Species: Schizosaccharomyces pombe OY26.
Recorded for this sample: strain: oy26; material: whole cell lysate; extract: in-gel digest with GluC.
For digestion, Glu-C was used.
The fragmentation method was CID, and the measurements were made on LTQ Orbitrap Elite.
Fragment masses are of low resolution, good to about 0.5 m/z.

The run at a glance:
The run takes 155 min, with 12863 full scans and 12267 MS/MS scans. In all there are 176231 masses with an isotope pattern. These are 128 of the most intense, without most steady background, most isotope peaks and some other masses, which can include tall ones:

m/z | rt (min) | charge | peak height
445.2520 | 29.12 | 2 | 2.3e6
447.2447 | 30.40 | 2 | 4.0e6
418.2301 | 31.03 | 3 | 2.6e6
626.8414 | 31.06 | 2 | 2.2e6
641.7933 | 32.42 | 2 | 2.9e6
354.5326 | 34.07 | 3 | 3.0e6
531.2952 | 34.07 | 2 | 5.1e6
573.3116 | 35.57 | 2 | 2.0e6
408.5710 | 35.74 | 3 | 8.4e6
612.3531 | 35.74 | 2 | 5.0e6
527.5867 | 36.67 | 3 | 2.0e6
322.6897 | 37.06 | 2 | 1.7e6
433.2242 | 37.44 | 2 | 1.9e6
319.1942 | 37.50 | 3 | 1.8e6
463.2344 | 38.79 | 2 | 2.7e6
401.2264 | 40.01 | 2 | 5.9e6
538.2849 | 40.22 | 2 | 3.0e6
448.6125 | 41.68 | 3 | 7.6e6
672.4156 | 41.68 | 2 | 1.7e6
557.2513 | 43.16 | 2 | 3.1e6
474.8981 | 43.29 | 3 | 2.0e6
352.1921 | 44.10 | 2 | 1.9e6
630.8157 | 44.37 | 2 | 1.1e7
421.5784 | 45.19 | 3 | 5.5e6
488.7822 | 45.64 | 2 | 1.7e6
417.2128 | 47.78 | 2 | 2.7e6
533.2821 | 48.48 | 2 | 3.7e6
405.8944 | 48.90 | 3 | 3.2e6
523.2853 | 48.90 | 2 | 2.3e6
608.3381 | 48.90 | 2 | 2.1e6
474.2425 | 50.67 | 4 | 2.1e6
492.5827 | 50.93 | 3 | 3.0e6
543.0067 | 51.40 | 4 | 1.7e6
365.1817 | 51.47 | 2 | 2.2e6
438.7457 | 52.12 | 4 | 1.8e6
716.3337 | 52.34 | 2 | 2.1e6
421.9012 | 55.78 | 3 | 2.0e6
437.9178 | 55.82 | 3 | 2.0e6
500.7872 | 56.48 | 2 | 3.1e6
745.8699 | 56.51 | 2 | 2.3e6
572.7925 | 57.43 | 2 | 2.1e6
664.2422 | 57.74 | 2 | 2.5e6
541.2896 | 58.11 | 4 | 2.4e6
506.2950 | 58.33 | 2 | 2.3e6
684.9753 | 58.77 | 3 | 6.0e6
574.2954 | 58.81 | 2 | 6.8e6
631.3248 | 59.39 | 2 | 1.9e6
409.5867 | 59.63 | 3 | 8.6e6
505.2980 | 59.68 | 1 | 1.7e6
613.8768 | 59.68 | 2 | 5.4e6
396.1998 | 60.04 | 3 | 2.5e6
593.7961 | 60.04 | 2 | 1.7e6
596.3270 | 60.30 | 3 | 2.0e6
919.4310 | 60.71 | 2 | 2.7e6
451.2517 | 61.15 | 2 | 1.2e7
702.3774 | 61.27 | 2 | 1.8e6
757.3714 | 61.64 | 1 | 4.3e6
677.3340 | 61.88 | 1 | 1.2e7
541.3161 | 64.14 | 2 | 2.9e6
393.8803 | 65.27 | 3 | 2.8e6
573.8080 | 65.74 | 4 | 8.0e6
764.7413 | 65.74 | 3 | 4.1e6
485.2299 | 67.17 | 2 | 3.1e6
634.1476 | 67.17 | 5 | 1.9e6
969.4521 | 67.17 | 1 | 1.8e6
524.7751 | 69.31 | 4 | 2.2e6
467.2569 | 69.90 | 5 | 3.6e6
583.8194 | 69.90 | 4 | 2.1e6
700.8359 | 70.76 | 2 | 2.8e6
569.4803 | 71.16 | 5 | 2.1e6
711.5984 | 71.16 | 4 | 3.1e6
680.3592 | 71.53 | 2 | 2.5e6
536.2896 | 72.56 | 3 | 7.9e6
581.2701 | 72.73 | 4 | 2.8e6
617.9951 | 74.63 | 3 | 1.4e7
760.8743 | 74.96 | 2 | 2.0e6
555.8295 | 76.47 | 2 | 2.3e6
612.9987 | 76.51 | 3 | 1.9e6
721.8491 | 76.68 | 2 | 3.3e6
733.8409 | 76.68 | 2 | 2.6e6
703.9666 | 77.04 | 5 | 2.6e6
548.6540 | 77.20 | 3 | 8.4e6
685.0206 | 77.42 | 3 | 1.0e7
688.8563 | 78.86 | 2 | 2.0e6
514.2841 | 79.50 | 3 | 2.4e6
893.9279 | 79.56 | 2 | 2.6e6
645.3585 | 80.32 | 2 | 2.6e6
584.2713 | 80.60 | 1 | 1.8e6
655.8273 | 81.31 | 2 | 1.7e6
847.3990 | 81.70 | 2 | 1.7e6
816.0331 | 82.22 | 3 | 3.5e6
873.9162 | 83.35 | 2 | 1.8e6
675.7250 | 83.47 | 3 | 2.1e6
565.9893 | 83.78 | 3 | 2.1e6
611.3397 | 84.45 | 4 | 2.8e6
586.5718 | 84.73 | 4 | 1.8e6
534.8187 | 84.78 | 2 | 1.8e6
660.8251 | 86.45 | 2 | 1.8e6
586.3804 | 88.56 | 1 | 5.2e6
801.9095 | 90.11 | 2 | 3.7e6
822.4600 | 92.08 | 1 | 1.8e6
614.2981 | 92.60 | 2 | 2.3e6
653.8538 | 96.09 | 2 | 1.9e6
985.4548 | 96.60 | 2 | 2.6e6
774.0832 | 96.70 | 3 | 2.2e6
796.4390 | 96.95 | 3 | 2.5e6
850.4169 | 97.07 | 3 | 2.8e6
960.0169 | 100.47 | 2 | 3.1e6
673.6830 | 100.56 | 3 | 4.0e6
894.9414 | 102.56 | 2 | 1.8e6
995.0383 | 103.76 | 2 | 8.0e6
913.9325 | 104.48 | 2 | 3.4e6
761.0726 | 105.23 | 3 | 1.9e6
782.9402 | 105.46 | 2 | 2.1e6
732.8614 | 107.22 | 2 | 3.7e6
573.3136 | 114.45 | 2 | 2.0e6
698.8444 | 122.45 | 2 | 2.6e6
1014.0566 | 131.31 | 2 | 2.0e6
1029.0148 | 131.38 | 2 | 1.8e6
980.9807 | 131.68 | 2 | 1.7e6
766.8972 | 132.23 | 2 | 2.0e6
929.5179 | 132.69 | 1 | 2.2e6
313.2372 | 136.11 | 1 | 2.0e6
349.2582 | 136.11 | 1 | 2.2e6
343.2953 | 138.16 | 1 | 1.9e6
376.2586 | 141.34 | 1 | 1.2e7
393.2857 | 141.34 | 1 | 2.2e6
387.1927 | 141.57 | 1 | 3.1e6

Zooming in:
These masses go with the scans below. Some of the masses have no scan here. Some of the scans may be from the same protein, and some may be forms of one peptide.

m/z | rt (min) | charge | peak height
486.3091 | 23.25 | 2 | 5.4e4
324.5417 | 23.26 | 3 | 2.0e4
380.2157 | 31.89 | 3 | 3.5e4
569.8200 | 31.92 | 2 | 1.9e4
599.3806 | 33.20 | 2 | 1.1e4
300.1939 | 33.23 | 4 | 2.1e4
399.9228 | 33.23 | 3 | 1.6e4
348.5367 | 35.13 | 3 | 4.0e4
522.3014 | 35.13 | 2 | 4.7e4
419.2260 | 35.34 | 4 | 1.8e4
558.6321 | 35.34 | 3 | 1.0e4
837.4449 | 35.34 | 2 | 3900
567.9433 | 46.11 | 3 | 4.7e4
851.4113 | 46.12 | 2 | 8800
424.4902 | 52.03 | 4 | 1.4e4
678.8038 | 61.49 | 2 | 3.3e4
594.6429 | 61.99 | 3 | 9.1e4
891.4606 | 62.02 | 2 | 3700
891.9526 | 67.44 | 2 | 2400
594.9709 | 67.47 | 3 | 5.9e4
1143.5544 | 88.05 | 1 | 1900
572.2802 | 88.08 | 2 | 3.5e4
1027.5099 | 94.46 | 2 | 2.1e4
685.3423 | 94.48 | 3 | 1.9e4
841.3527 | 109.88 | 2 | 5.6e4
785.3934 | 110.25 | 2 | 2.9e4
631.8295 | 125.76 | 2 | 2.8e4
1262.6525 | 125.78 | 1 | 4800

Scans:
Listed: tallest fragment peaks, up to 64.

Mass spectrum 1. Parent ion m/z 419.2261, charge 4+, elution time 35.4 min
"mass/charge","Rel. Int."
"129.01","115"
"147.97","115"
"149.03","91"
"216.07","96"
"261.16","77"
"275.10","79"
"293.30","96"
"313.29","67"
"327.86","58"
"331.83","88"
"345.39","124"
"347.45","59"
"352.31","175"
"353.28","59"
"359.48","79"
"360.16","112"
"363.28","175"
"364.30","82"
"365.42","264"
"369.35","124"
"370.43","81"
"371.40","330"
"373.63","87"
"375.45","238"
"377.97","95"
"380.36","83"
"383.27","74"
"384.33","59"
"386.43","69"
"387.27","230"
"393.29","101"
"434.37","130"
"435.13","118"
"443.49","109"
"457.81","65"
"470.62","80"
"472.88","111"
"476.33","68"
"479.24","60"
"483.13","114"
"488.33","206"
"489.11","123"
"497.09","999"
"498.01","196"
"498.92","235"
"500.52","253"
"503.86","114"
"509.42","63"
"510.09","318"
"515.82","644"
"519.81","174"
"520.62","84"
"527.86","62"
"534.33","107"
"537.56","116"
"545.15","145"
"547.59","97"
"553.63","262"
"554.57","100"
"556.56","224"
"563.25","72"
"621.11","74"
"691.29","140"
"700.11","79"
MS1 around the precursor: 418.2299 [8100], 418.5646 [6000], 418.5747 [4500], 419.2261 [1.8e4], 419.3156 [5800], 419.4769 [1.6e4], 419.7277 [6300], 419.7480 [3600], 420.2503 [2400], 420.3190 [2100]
First choice: IRALEREKDEASKE (confidence 0.98)
Protein: Heat shock protein 104 (hsp104, O94641)
Annotation: 147.97 y_1, 363.28 y_3, 434.37 y_4, 563.25 y_5, 498.92 b_8++, 556.56 b_9++, 371.40 b_9+++, 621.11 b_10++, 700.11 b_12++, 510.09 b_13+++, 313.29 a_3

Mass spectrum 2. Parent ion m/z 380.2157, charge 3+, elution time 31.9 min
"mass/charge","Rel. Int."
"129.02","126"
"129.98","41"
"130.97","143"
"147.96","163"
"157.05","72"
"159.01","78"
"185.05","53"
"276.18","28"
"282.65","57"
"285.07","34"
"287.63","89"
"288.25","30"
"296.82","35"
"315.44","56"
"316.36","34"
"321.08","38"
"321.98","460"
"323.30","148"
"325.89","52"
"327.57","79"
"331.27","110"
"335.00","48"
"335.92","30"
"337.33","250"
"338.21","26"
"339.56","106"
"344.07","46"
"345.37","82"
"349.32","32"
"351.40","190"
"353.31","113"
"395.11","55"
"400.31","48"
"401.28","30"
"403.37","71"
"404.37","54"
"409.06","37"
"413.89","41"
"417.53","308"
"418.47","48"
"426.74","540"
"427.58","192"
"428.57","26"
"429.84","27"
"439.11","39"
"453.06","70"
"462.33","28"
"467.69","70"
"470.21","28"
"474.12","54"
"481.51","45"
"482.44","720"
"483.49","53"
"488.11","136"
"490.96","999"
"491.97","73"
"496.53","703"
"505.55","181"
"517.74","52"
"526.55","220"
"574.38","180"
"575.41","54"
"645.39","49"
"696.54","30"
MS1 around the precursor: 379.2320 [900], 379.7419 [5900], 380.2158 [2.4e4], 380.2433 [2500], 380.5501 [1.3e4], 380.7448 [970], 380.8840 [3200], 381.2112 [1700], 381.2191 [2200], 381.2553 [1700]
First choice: SAKLLRNAHE (confidence 0.99)
Protein: Heat shock protein 104 (hsp104, O94641)
Annotation: 147.96 y_1, 285.07 y_2, 470.21 y_4, 426.74 y_7++, 490.96 y_8++, 526.55 y_9++, 351.40 y_9+++, 159.01 b_2, 400.31 b_4, 496.53 b_9++, 331.27 b_9+++, 130.97 a_2

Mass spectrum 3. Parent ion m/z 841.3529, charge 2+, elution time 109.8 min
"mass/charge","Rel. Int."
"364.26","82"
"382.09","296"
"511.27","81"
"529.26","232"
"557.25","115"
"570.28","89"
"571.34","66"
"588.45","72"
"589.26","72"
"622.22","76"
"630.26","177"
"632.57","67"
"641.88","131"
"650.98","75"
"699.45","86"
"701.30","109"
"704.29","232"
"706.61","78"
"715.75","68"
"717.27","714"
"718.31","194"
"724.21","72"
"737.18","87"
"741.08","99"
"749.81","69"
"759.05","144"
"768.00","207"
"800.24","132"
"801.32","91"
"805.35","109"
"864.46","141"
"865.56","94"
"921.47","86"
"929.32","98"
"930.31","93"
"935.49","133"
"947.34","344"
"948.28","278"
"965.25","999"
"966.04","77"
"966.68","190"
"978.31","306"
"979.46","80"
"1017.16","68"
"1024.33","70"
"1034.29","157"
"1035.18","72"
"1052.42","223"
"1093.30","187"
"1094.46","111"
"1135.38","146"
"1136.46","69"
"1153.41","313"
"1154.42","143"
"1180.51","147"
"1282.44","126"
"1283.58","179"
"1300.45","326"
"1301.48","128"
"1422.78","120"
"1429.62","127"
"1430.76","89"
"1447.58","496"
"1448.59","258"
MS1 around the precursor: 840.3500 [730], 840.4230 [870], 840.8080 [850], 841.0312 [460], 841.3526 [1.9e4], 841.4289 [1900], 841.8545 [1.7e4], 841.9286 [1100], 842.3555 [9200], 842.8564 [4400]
First choice: TASQNSDGGFSTFFSE (confidence 0.99)
Protein: Tubulin alpha-2 chain (tub1, P04689)
Annotation: 382.09 y_3, 529.26 y_4, 630.26 y_5, 717.27 y_6, 864.46 y_7, 921.47 y_8, 978.31 y_9, 1093.30 y_10, 1180.51 y_11, 1422.78 y_13, 704.29 b_7, 965.25 b_10, 1052.42 b_11, 1153.41 b_12, 1300.45 b_13, 1447.58 b_14, 511.27 y_4-H2O, 800.24 b_9-H2O, 947.34 b_10-H2O, 1034.29 b_11-H2O, 1135.38 b_12-H2O, 1282.44 b_13-H2O, 1283.58 b_13-NH3, 1429.62 b_14-H2O, 1024.33 a_11, 718.31 y_6 isotope, 865.56 y_7 isotope, 979.46 y_9 isotope, 1035.18 b_11-H2O isotope, 1094.46 y_10 isotope, 1154.42 b_12 isotope, 1301.48 b_13 isotope, 1430.76 b_14-H2O isotope, 1448.59 b_14 isotope

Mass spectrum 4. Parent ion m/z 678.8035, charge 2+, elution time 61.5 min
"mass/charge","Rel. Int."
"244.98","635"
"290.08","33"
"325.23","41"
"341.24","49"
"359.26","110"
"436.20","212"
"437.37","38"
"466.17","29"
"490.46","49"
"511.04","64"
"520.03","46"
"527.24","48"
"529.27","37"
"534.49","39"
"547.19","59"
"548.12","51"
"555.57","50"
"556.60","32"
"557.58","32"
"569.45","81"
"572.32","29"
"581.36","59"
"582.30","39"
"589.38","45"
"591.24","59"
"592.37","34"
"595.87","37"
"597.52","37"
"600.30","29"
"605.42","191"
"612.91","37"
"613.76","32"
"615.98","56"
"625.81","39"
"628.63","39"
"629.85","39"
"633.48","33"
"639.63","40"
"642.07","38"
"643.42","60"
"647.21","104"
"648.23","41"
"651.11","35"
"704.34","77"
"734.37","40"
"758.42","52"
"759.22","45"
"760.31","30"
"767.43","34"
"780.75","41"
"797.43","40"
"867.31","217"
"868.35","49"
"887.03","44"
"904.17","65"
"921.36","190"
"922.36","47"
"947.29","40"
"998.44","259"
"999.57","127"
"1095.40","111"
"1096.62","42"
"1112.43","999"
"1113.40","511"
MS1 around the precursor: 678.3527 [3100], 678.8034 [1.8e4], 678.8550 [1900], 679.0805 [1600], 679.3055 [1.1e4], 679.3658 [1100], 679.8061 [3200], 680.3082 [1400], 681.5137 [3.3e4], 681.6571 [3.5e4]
First choice: HGIQPNGYMNPE (confidence 0.99)
Protein: Tubulin alpha-2 chain (tub1, P04689)
Annotation: 244.98 y_2, 359.26 y_3, 921.36 y_8, 436.20 b_4, 647.21 b_6, 704.34 b_7, 867.31 b_8, 998.44 b_9, 1112.43 b_10, 605.42 b_11++, 290.08 b_3-H2O, 1095.40 b_10-NH3, 437.37 b_4 isotope, 648.23 b_6 isotope, 868.35 b_8 isotope, 922.36 y_8 isotope, 999.57 b_9 isotope, 1113.40 b_10 isotope

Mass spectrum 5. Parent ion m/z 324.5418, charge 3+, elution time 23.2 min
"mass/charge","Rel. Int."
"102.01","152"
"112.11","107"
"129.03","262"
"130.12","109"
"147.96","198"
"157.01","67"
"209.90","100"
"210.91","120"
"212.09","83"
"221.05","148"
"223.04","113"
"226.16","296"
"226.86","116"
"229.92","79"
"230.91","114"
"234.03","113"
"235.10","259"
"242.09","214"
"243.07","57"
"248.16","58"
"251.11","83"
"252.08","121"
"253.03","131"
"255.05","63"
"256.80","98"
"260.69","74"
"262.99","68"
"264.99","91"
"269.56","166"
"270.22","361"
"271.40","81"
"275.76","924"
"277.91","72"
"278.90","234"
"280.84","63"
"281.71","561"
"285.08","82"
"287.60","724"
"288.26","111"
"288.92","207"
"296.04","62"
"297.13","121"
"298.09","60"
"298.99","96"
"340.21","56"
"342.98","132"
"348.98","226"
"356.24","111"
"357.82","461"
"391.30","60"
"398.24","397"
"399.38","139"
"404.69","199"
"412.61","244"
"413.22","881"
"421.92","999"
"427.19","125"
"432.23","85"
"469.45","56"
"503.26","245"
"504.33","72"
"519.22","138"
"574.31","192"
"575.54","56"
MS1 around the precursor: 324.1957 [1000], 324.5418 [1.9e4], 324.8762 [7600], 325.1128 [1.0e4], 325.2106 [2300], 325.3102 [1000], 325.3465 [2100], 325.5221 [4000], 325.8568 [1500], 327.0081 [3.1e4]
First choice: RLKAARKE (confidence 0.99)
Protein: Heat shock protein 104 (hsp104, O94641)
Annotation: 147.96 y_1, 432.23 y_3, 503.26 y_4, 574.31 y_5, 287.60 y_5++, 270.22 b_2, 398.24 b_3, 348.98 b_6++, 413.22 b_7++, 275.76 b_7+++, 129.03 a_1, 235.10 b_4++ or y_6+++, 252.08 y_4++ or b_2-H2O, 399.38 b_3 isotope, 504.33 y_4 isotope

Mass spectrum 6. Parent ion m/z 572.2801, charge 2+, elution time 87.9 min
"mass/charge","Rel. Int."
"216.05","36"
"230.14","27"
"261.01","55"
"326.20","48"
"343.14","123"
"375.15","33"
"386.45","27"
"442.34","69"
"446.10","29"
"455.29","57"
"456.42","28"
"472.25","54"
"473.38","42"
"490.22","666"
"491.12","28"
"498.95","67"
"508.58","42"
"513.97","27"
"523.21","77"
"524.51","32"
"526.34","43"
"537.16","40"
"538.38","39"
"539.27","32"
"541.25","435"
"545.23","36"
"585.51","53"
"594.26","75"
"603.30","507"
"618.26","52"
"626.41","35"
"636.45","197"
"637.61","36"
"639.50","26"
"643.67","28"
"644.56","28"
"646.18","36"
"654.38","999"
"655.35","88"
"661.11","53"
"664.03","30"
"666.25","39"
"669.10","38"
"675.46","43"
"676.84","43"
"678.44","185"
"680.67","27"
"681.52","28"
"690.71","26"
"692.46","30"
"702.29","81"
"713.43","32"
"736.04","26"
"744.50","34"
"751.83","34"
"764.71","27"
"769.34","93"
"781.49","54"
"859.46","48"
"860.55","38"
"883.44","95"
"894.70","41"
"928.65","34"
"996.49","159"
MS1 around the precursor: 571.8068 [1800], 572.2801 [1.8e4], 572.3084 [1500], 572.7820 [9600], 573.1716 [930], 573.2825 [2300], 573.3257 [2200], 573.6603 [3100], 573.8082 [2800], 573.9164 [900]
First choice: SQPEVLDNLE (confidence 0.99)
Protein: Heat shock protein 104 (hsp104, O94641)
Annotation: 375.15 y_3, 490.22 y_4, 603.30 y_5, 702.29 y_6, 216.05 b_2, 541.25 b_5, 654.38 b_6, 769.34 b_7, 883.44 b_8, 996.49 b_9, 472.25 y_4-H2O, 523.21 b_5-H2O, 636.45 b_6-H2O, 491.12 y_4 isotope, 637.61 b_6-H2O isotope, 655.35 b_6 isotope

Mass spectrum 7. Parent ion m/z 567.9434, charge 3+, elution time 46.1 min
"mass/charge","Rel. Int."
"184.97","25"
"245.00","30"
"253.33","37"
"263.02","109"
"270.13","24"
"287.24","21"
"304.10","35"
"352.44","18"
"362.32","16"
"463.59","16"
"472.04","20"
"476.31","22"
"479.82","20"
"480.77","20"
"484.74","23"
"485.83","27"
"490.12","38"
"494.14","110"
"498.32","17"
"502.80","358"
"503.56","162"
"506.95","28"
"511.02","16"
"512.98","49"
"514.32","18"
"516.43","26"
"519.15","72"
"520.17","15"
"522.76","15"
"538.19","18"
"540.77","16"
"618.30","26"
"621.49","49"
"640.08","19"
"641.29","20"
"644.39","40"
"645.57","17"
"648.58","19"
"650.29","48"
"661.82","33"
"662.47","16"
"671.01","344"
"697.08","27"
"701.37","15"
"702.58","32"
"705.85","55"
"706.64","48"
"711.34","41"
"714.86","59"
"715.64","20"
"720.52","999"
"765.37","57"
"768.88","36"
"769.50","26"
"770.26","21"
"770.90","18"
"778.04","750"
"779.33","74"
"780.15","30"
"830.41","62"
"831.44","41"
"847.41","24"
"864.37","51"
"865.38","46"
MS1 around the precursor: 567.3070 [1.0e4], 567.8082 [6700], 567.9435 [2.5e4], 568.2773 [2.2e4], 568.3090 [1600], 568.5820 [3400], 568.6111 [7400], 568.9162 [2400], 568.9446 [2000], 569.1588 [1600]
First choice: GSEEQNNRRGLVVDE (confidence 0.99)
Protein: Probable NADH-ubiquinone oxidoreductase C3A11.07, mitochondrial (SPAC3A11.07, O14121)
Annotation: 263.02 y_2, 714.86 y_12++, 621.49 b_11++, 671.01 b_12++, 720.52 b_13++, 778.04 b_14++

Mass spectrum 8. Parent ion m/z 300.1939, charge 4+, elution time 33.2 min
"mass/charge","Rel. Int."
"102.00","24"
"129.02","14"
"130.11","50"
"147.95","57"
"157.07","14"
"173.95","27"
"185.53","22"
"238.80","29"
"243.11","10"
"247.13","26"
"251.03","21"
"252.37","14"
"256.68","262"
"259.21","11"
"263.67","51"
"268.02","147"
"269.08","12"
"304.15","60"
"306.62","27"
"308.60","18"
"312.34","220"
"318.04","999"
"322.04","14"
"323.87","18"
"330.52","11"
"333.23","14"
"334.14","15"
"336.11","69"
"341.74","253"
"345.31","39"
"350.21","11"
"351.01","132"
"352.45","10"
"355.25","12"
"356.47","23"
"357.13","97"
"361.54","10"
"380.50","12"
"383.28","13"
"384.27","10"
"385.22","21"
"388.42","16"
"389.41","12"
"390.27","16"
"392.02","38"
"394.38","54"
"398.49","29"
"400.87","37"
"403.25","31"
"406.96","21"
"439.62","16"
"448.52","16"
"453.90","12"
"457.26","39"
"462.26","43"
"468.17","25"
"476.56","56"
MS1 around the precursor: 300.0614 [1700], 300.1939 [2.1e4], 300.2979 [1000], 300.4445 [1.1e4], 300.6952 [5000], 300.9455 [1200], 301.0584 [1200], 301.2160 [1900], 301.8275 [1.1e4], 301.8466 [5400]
First choice: RKLRQLRVE (confidence 0.99)
Protein: Heat shock protein 104 (hsp104, O94641)
Annotation: 147.95 y_1, 247.13 y_2, 403.25 y_3, 400.87 y_6++, 457.26 y_7++, 341.74 b_5++, 318.04 b_7+++, 351.01 b_8+++, 385.22 y_3-H2O

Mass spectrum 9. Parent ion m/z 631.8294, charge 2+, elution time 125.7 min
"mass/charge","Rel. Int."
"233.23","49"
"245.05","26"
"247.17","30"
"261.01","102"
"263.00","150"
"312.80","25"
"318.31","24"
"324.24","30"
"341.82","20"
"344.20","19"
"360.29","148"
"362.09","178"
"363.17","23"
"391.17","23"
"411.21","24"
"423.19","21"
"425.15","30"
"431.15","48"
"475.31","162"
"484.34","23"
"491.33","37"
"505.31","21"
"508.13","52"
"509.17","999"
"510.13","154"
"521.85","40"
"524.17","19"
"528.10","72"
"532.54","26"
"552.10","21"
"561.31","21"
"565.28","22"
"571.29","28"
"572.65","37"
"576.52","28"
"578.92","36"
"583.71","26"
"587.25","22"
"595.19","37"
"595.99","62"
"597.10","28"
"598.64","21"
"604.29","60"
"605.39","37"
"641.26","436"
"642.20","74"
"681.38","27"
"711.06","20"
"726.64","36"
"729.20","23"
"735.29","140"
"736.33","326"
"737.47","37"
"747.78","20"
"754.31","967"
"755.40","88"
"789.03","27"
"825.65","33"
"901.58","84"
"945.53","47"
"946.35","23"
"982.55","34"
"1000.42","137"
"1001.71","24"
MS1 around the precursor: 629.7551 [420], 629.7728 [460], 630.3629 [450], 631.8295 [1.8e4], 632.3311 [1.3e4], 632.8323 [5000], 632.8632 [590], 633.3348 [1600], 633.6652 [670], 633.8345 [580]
First choice: SETPIILFVDE (confidence 0.99)
Protein: Heat shock protein 104 (hsp104, O94641)
Annotation: 263.00 y_2, 362.09 y_3, 509.17 y_4, 735.29 y_6, 945.53 y_8, 528.10 b_5, 641.26 b_6, 754.31 b_7, 901.58 b_8, 1000.42 b_9, 245.05 y_2-H2O, 604.29 y_5-H2O, 736.33 b_7-H2O, 982.55 b_9-H2O, 363.17 y_3 isotope, 642.20 b_6 isotope, 737.47 b_7-H2O isotope, 755.40 b_7 isotope, 946.35 y_8 isotope

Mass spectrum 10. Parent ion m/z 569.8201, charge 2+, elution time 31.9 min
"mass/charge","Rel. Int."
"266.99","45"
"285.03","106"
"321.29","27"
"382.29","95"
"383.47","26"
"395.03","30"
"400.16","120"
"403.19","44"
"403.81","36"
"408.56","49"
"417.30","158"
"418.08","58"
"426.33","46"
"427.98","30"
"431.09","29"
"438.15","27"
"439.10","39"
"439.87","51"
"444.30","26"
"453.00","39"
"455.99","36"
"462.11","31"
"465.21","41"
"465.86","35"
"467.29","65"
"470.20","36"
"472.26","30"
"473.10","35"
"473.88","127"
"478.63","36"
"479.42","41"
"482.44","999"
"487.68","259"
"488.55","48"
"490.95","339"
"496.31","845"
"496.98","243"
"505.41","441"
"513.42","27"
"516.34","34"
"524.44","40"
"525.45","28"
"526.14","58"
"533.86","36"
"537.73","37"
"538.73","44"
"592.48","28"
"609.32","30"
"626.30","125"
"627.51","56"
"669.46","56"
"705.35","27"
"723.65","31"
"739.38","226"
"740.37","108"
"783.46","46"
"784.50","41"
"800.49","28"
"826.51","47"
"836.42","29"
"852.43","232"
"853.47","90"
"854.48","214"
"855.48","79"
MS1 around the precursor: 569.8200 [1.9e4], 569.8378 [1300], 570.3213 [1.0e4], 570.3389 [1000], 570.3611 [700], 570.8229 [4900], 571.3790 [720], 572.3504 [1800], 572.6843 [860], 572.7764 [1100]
The same neutral mass as scan 2, in a different charge state and at about the same time. The peaks in common include that scan's b_4, y_2, y_4 and y_8++.
First choice: SAKLLRNAHE (confidence 0.99)
Protein: Heat shock protein 104 (hsp104, O94641)
Annotation: 285.03 y_2, 470.20 y_4, 626.30 y_5, 739.38 y_6, 852.43 y_7, 490.95 y_8++, 400.16 b_4, 513.42 b_5, 669.46 b_6, 783.46 b_7, 854.48 b_8, 382.29 b_4-H2O, 836.42 b_8-H2O, 826.51 a_8, 496.31 b_9++ or b_5-NH3, 383.47 b_4-H2O isotope, 740.37 y_6 isotope, 853.47 y_7 isotope, 855.48 b_8 isotope

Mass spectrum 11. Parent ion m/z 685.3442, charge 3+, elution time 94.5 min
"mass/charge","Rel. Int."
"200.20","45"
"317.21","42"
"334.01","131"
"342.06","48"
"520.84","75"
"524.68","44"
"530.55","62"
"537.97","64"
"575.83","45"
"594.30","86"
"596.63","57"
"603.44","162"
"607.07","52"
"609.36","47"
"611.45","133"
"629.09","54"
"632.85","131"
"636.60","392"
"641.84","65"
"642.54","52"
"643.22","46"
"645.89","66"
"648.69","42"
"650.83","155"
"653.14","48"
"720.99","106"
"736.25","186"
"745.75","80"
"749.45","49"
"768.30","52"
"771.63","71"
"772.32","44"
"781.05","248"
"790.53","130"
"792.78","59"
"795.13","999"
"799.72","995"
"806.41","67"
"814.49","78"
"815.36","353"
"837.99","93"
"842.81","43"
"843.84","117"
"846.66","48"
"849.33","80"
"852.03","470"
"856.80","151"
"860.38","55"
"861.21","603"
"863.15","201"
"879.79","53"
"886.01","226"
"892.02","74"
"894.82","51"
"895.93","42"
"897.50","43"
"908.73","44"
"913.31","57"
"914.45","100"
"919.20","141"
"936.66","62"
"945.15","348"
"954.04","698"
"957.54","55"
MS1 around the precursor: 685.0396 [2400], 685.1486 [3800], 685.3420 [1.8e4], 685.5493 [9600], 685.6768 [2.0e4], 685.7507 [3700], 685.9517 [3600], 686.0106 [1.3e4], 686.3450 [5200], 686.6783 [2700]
First choice: IISIHVGQAGTQIGNAC(+57.02)WE (confidence 0.98)
Protein: Tubulin alpha-2 chain (tub1, P04689)
Annotation: 334.01 y_2, 736.25 y_6, 849.33 y_7, 814.49 y_15++, 914.45 y_17++, 919.20 b_9, 603.44 b_12++, 781.05 b_16++, 861.21 b_17++, 954.04 b_18++, 594.30 b_12-H2O++, 650.83 b_13-H2O++, 852.03 b_17-H2O++, 945.15 b_18-H2O++

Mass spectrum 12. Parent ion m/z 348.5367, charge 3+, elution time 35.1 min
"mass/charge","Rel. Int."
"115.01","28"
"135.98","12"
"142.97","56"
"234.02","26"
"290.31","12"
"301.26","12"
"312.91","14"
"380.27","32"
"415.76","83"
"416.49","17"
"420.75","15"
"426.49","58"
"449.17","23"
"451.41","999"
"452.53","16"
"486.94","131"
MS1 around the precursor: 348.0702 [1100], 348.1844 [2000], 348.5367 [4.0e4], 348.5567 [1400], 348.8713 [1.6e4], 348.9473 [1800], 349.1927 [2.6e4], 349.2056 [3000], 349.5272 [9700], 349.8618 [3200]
First choice: AAAAVRVTRE (confidence 0.99)
Protein: Heat shock protein 104 (hsp104, O94641)
Annotation: 380.27 y_6++, 415.76 y_7++, 451.41 y_8++, 486.94 y_9++, 142.97 b_2, 449.17 b_9++, 115.01 a_2

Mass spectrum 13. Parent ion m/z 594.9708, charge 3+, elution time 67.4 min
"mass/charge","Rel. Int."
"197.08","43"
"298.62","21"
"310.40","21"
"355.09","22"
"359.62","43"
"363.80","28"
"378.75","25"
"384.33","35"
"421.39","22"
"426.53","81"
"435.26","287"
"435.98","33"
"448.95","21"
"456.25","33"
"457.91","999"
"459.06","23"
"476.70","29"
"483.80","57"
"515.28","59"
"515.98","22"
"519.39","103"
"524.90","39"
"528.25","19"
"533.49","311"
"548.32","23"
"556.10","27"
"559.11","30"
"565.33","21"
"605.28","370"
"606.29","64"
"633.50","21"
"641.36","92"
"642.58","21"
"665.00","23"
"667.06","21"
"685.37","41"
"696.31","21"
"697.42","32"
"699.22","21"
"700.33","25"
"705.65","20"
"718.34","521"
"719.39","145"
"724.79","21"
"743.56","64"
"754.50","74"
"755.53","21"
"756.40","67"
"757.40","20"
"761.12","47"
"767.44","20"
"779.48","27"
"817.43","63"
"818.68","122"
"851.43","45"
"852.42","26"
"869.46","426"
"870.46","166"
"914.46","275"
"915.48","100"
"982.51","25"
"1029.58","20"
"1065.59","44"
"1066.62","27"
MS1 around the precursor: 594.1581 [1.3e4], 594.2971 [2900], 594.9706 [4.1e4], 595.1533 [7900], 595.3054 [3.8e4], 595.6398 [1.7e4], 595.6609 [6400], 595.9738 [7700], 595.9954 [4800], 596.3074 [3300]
First choice: LARN(+0.98)GQLDPVIGREDE (confidence 0.90)
Protein: Heat shock protein 104 (hsp104, O94641)
Annotation: 548.32 y_4, 605.28 y_5, 718.34 y_6, 817.43 y_7, 914.46 y_8, 457.91 y_8++, 1029.58 y_9, 515.28 y_9++, 456.25 b_4, 641.36 b_6, 754.50 b_7, 869.46 b_8, 435.26 b_8++, 483.80 b_9++, 1065.59 b_10, 533.49 b_10++, 761.12 b_14++, 818.68 b_15++, 700.33 y_6-H2O, 851.43 b_8-H2O, 426.53 b_8-H2O++, 606.29 y_5 isotope, 719.39 y_6 isotope, 755.53 b_7 isotope, 870.46 b_8 isotope, 915.48 y_8 isotope, 1066.62 b_10 isotope

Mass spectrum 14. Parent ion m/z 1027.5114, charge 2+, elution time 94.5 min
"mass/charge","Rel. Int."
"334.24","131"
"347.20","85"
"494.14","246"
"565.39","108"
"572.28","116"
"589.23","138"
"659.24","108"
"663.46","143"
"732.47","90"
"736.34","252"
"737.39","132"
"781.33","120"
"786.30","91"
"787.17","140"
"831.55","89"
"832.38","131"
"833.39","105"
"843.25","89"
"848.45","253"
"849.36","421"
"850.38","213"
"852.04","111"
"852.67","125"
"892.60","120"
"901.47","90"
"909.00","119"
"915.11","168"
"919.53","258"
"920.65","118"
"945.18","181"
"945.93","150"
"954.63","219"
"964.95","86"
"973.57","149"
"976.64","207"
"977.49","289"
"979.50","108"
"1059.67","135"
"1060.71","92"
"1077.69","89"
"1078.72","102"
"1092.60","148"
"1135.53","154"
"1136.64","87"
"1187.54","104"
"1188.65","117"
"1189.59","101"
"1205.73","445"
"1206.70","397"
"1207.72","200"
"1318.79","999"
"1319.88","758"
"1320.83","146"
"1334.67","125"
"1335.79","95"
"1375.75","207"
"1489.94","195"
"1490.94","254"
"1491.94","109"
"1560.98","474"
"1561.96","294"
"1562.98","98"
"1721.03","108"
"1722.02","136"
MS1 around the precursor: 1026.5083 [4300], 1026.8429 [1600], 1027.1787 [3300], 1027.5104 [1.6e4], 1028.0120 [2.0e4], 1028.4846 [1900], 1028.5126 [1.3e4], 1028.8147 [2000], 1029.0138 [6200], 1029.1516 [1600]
Same neutral mass as scan 11, in a different charge state and at about the same time. The peaks in common include that scan's b_9, y_2, y_6 and y_7.
First choice: IISIHVGQAGTQIGNAC(+57.02)WE (confidence 0.99)
Protein: Tubulin alpha-2 chain (tub1, P04689)
Annotation: 334.24 y_2, 494.14 y_3, 565.39 y_4, 736.34 y_6, 849.36 y_7, 977.49 y_8, 1078.72 y_9, 1135.53 y_10, 1334.67 y_12, 1490.94 y_14, 663.46 b_6, 848.45 b_8, 919.53 b_9, 976.64 b_10, 1077.69 b_11, 1205.73 b_12, 1318.79 b_13, 1375.75 b_14, 1489.94 b_15, 1560.98 b_16, 1721.03 b_17, 832.38 y_7-NH3, 831.55 b_8-NH3, 901.47 b_9-H2O, 1059.67 b_11-H2O, 1188.65 b_12-NH3 or y_11-H2O, 737.39 y_6 isotope, 850.38 y_7 isotope, 920.65 b_9 isotope, 1060.71 b_11-H2O isotope, 1136.64 y_10 isotope, 1319.88 b_13 isotope, 1335.79 y_12 isotope, 1491.94 y_14 isotope, 1561.96 b_16 isotope, 1722.02 b_17 isotope

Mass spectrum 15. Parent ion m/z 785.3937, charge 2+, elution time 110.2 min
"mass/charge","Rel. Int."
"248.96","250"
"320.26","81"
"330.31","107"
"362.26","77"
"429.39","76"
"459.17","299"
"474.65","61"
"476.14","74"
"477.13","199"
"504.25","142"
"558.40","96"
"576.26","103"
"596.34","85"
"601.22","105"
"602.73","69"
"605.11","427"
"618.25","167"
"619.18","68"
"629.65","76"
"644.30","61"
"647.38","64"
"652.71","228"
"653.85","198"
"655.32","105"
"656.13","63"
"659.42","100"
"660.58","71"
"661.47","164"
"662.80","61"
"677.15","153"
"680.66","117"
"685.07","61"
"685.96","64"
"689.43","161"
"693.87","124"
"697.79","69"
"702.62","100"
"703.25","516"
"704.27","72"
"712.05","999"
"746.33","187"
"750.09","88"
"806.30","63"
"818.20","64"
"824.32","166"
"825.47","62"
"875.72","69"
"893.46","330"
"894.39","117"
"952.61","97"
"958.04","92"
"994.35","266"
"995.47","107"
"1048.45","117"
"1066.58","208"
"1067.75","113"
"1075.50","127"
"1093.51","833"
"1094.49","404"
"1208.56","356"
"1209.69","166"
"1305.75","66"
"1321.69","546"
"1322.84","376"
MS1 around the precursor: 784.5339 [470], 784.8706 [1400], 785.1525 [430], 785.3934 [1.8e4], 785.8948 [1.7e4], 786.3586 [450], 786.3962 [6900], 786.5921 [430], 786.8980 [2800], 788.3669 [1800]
First choice: GFDALNKFTVDLTE (confidence 0.99)
Protein: Heat shock protein 104 (hsp104, O94641)
Annotation: 248.96 y_2, 362.26 y_3, 477.13 y_4, 576.26 y_5, 677.15 y_6, 824.32 y_7, 952.61 y_8, 1066.58 y_9, 320.26 b_3, 504.25 b_5, 618.25 b_6, 746.33 b_7, 893.46 b_8, 994.35 b_9, 1093.51 b_10, 1208.56 b_11, 605.11 b_11++, 1321.69 b_12, 661.47 b_12++, 712.05 b_13++, 459.17 y_4-H2O, 806.30 y_7-H2O, 1048.45 y_9-H2O, 601.22 b_6-NH3, 1075.50 b_10-H2O, 476.14 a_5, 619.18 b_6 isotope, 825.47 y_7 isotope, 894.39 b_8 isotope, 995.47 b_9 isotope, 1067.75 y_9 isotope, 1094.49 b_10 isotope, 1209.69 b_11 isotope, 1322.84 b_12 isotope

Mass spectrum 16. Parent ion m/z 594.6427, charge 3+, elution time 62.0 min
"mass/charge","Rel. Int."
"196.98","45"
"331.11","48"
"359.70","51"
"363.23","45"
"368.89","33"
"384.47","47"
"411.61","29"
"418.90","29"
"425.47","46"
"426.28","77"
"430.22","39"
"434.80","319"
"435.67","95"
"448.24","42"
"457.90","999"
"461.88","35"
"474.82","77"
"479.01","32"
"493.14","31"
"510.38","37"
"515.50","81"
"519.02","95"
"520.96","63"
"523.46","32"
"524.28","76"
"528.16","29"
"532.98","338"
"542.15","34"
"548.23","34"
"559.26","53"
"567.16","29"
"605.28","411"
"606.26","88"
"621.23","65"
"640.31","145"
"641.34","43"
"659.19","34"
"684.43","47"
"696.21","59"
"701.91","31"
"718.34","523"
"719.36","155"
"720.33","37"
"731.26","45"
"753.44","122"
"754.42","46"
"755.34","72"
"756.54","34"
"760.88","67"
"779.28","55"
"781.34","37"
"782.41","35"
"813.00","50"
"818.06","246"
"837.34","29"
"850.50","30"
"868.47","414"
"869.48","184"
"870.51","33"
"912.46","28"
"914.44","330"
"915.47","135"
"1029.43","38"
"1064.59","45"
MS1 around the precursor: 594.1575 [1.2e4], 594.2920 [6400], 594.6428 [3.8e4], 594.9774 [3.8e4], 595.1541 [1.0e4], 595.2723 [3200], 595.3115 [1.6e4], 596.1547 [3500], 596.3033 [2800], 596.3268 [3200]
Against scan 13, this peptide measures about 0.98 Da lighter. Shared peaks include that scan's b_8++, y_4, y_5, y_6, y_8, y_8++, y_9 and y_9++.
First choice: LARNGQLDPVIGREDE (confidence 0.99)
Protein: Heat shock protein 104 (hsp104, O94641)
Annotation: 548.23 y_4, 605.28 y_5, 718.34 y_6, 359.70 y_6++, 914.44 y_8, 457.90 y_8++, 1029.43 y_9, 515.50 y_9++, 640.31 b_6, 753.44 b_7, 868.47 b_8, 434.80 b_8++, 1064.59 b_10, 532.98 b_10++, 818.06 b_15++, 850.50 b_8-H2O, 606.26 y_5 isotope, 641.34 b_6 isotope, 719.36 y_6 isotope, 754.42 b_7 isotope, 869.48 b_8 isotope, 915.47 y_8 isotope

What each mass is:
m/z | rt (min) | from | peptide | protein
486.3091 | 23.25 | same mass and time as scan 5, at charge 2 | RLKAARKE | hsp104
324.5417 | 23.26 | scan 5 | RLKAARKE | hsp104
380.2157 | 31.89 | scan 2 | SAKLLRNAHE | hsp104
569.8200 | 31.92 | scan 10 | SAKLLRNAHE | hsp104
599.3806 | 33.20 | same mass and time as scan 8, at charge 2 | RKLRQLRVE | hsp104
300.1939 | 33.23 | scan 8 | RKLRQLRVE | hsp104
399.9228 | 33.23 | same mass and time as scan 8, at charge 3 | RKLRQLRVE | hsp104
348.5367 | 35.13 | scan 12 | AAAAVRVTRE | hsp104
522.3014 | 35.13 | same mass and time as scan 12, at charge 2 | AAAAVRVTRE | hsp104
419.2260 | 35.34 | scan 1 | IRALEREKDEASKE | hsp104
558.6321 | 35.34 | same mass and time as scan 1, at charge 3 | IRALEREKDEASKE | hsp104
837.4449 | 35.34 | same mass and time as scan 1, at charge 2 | IRALEREKDEASKE | hsp104
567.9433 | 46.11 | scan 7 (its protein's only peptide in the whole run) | GSEEQNNRRGLVVDE | SPAC3A11.07 (rests on one peptide)
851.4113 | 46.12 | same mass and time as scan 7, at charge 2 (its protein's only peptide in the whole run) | GSEEQNNRRGLVVDE | SPAC3A11.07 (rests on one peptide)
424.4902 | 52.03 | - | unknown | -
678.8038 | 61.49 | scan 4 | HGIQPNGYMNPE | tub1
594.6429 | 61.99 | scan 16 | LARNGQLDPVIGREDE | hsp104
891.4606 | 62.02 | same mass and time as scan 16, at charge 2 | LARNGQLDPVIGREDE | hsp104
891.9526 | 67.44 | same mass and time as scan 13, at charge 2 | LARN(+0.98)GQLDPVIGREDE | hsp104
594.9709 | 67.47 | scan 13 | LARN(+0.98)GQLDPVIGREDE | hsp104
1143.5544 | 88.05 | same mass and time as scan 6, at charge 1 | SQPEVLDNLE | hsp104
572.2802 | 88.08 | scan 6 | SQPEVLDNLE | hsp104
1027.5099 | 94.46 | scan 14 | IISIHVGQAGTQIGNAC(+57.02)WE | tub1
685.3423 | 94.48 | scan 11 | IISIHVGQAGTQIGNAC(+57.02)WE | tub1
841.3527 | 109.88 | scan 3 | TASQNSDGGFSTFFSE | tub1
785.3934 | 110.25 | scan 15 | GFDALNKFTVDLTE | hsp104
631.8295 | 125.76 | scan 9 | SETPIILFVDE | hsp104
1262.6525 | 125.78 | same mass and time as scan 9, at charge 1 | SETPIILFVDE | hsp104

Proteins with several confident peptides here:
- Scans 1, 2, 5, 6, 8, 9, 10, 12, 13, 15 and 16: 9 peptides of Heat shock protein 104 (hsp104, O94641). These scans cover residues 91-100, 160-189, 272-282 and 401-451 of its 905 residues.
- Scans 3, 4, 11 and 14: 3 peptides of Tubulin alpha-2 chain (tub1, P04689). These scans cover residues 4-22 and 28-55 of its 449 residues.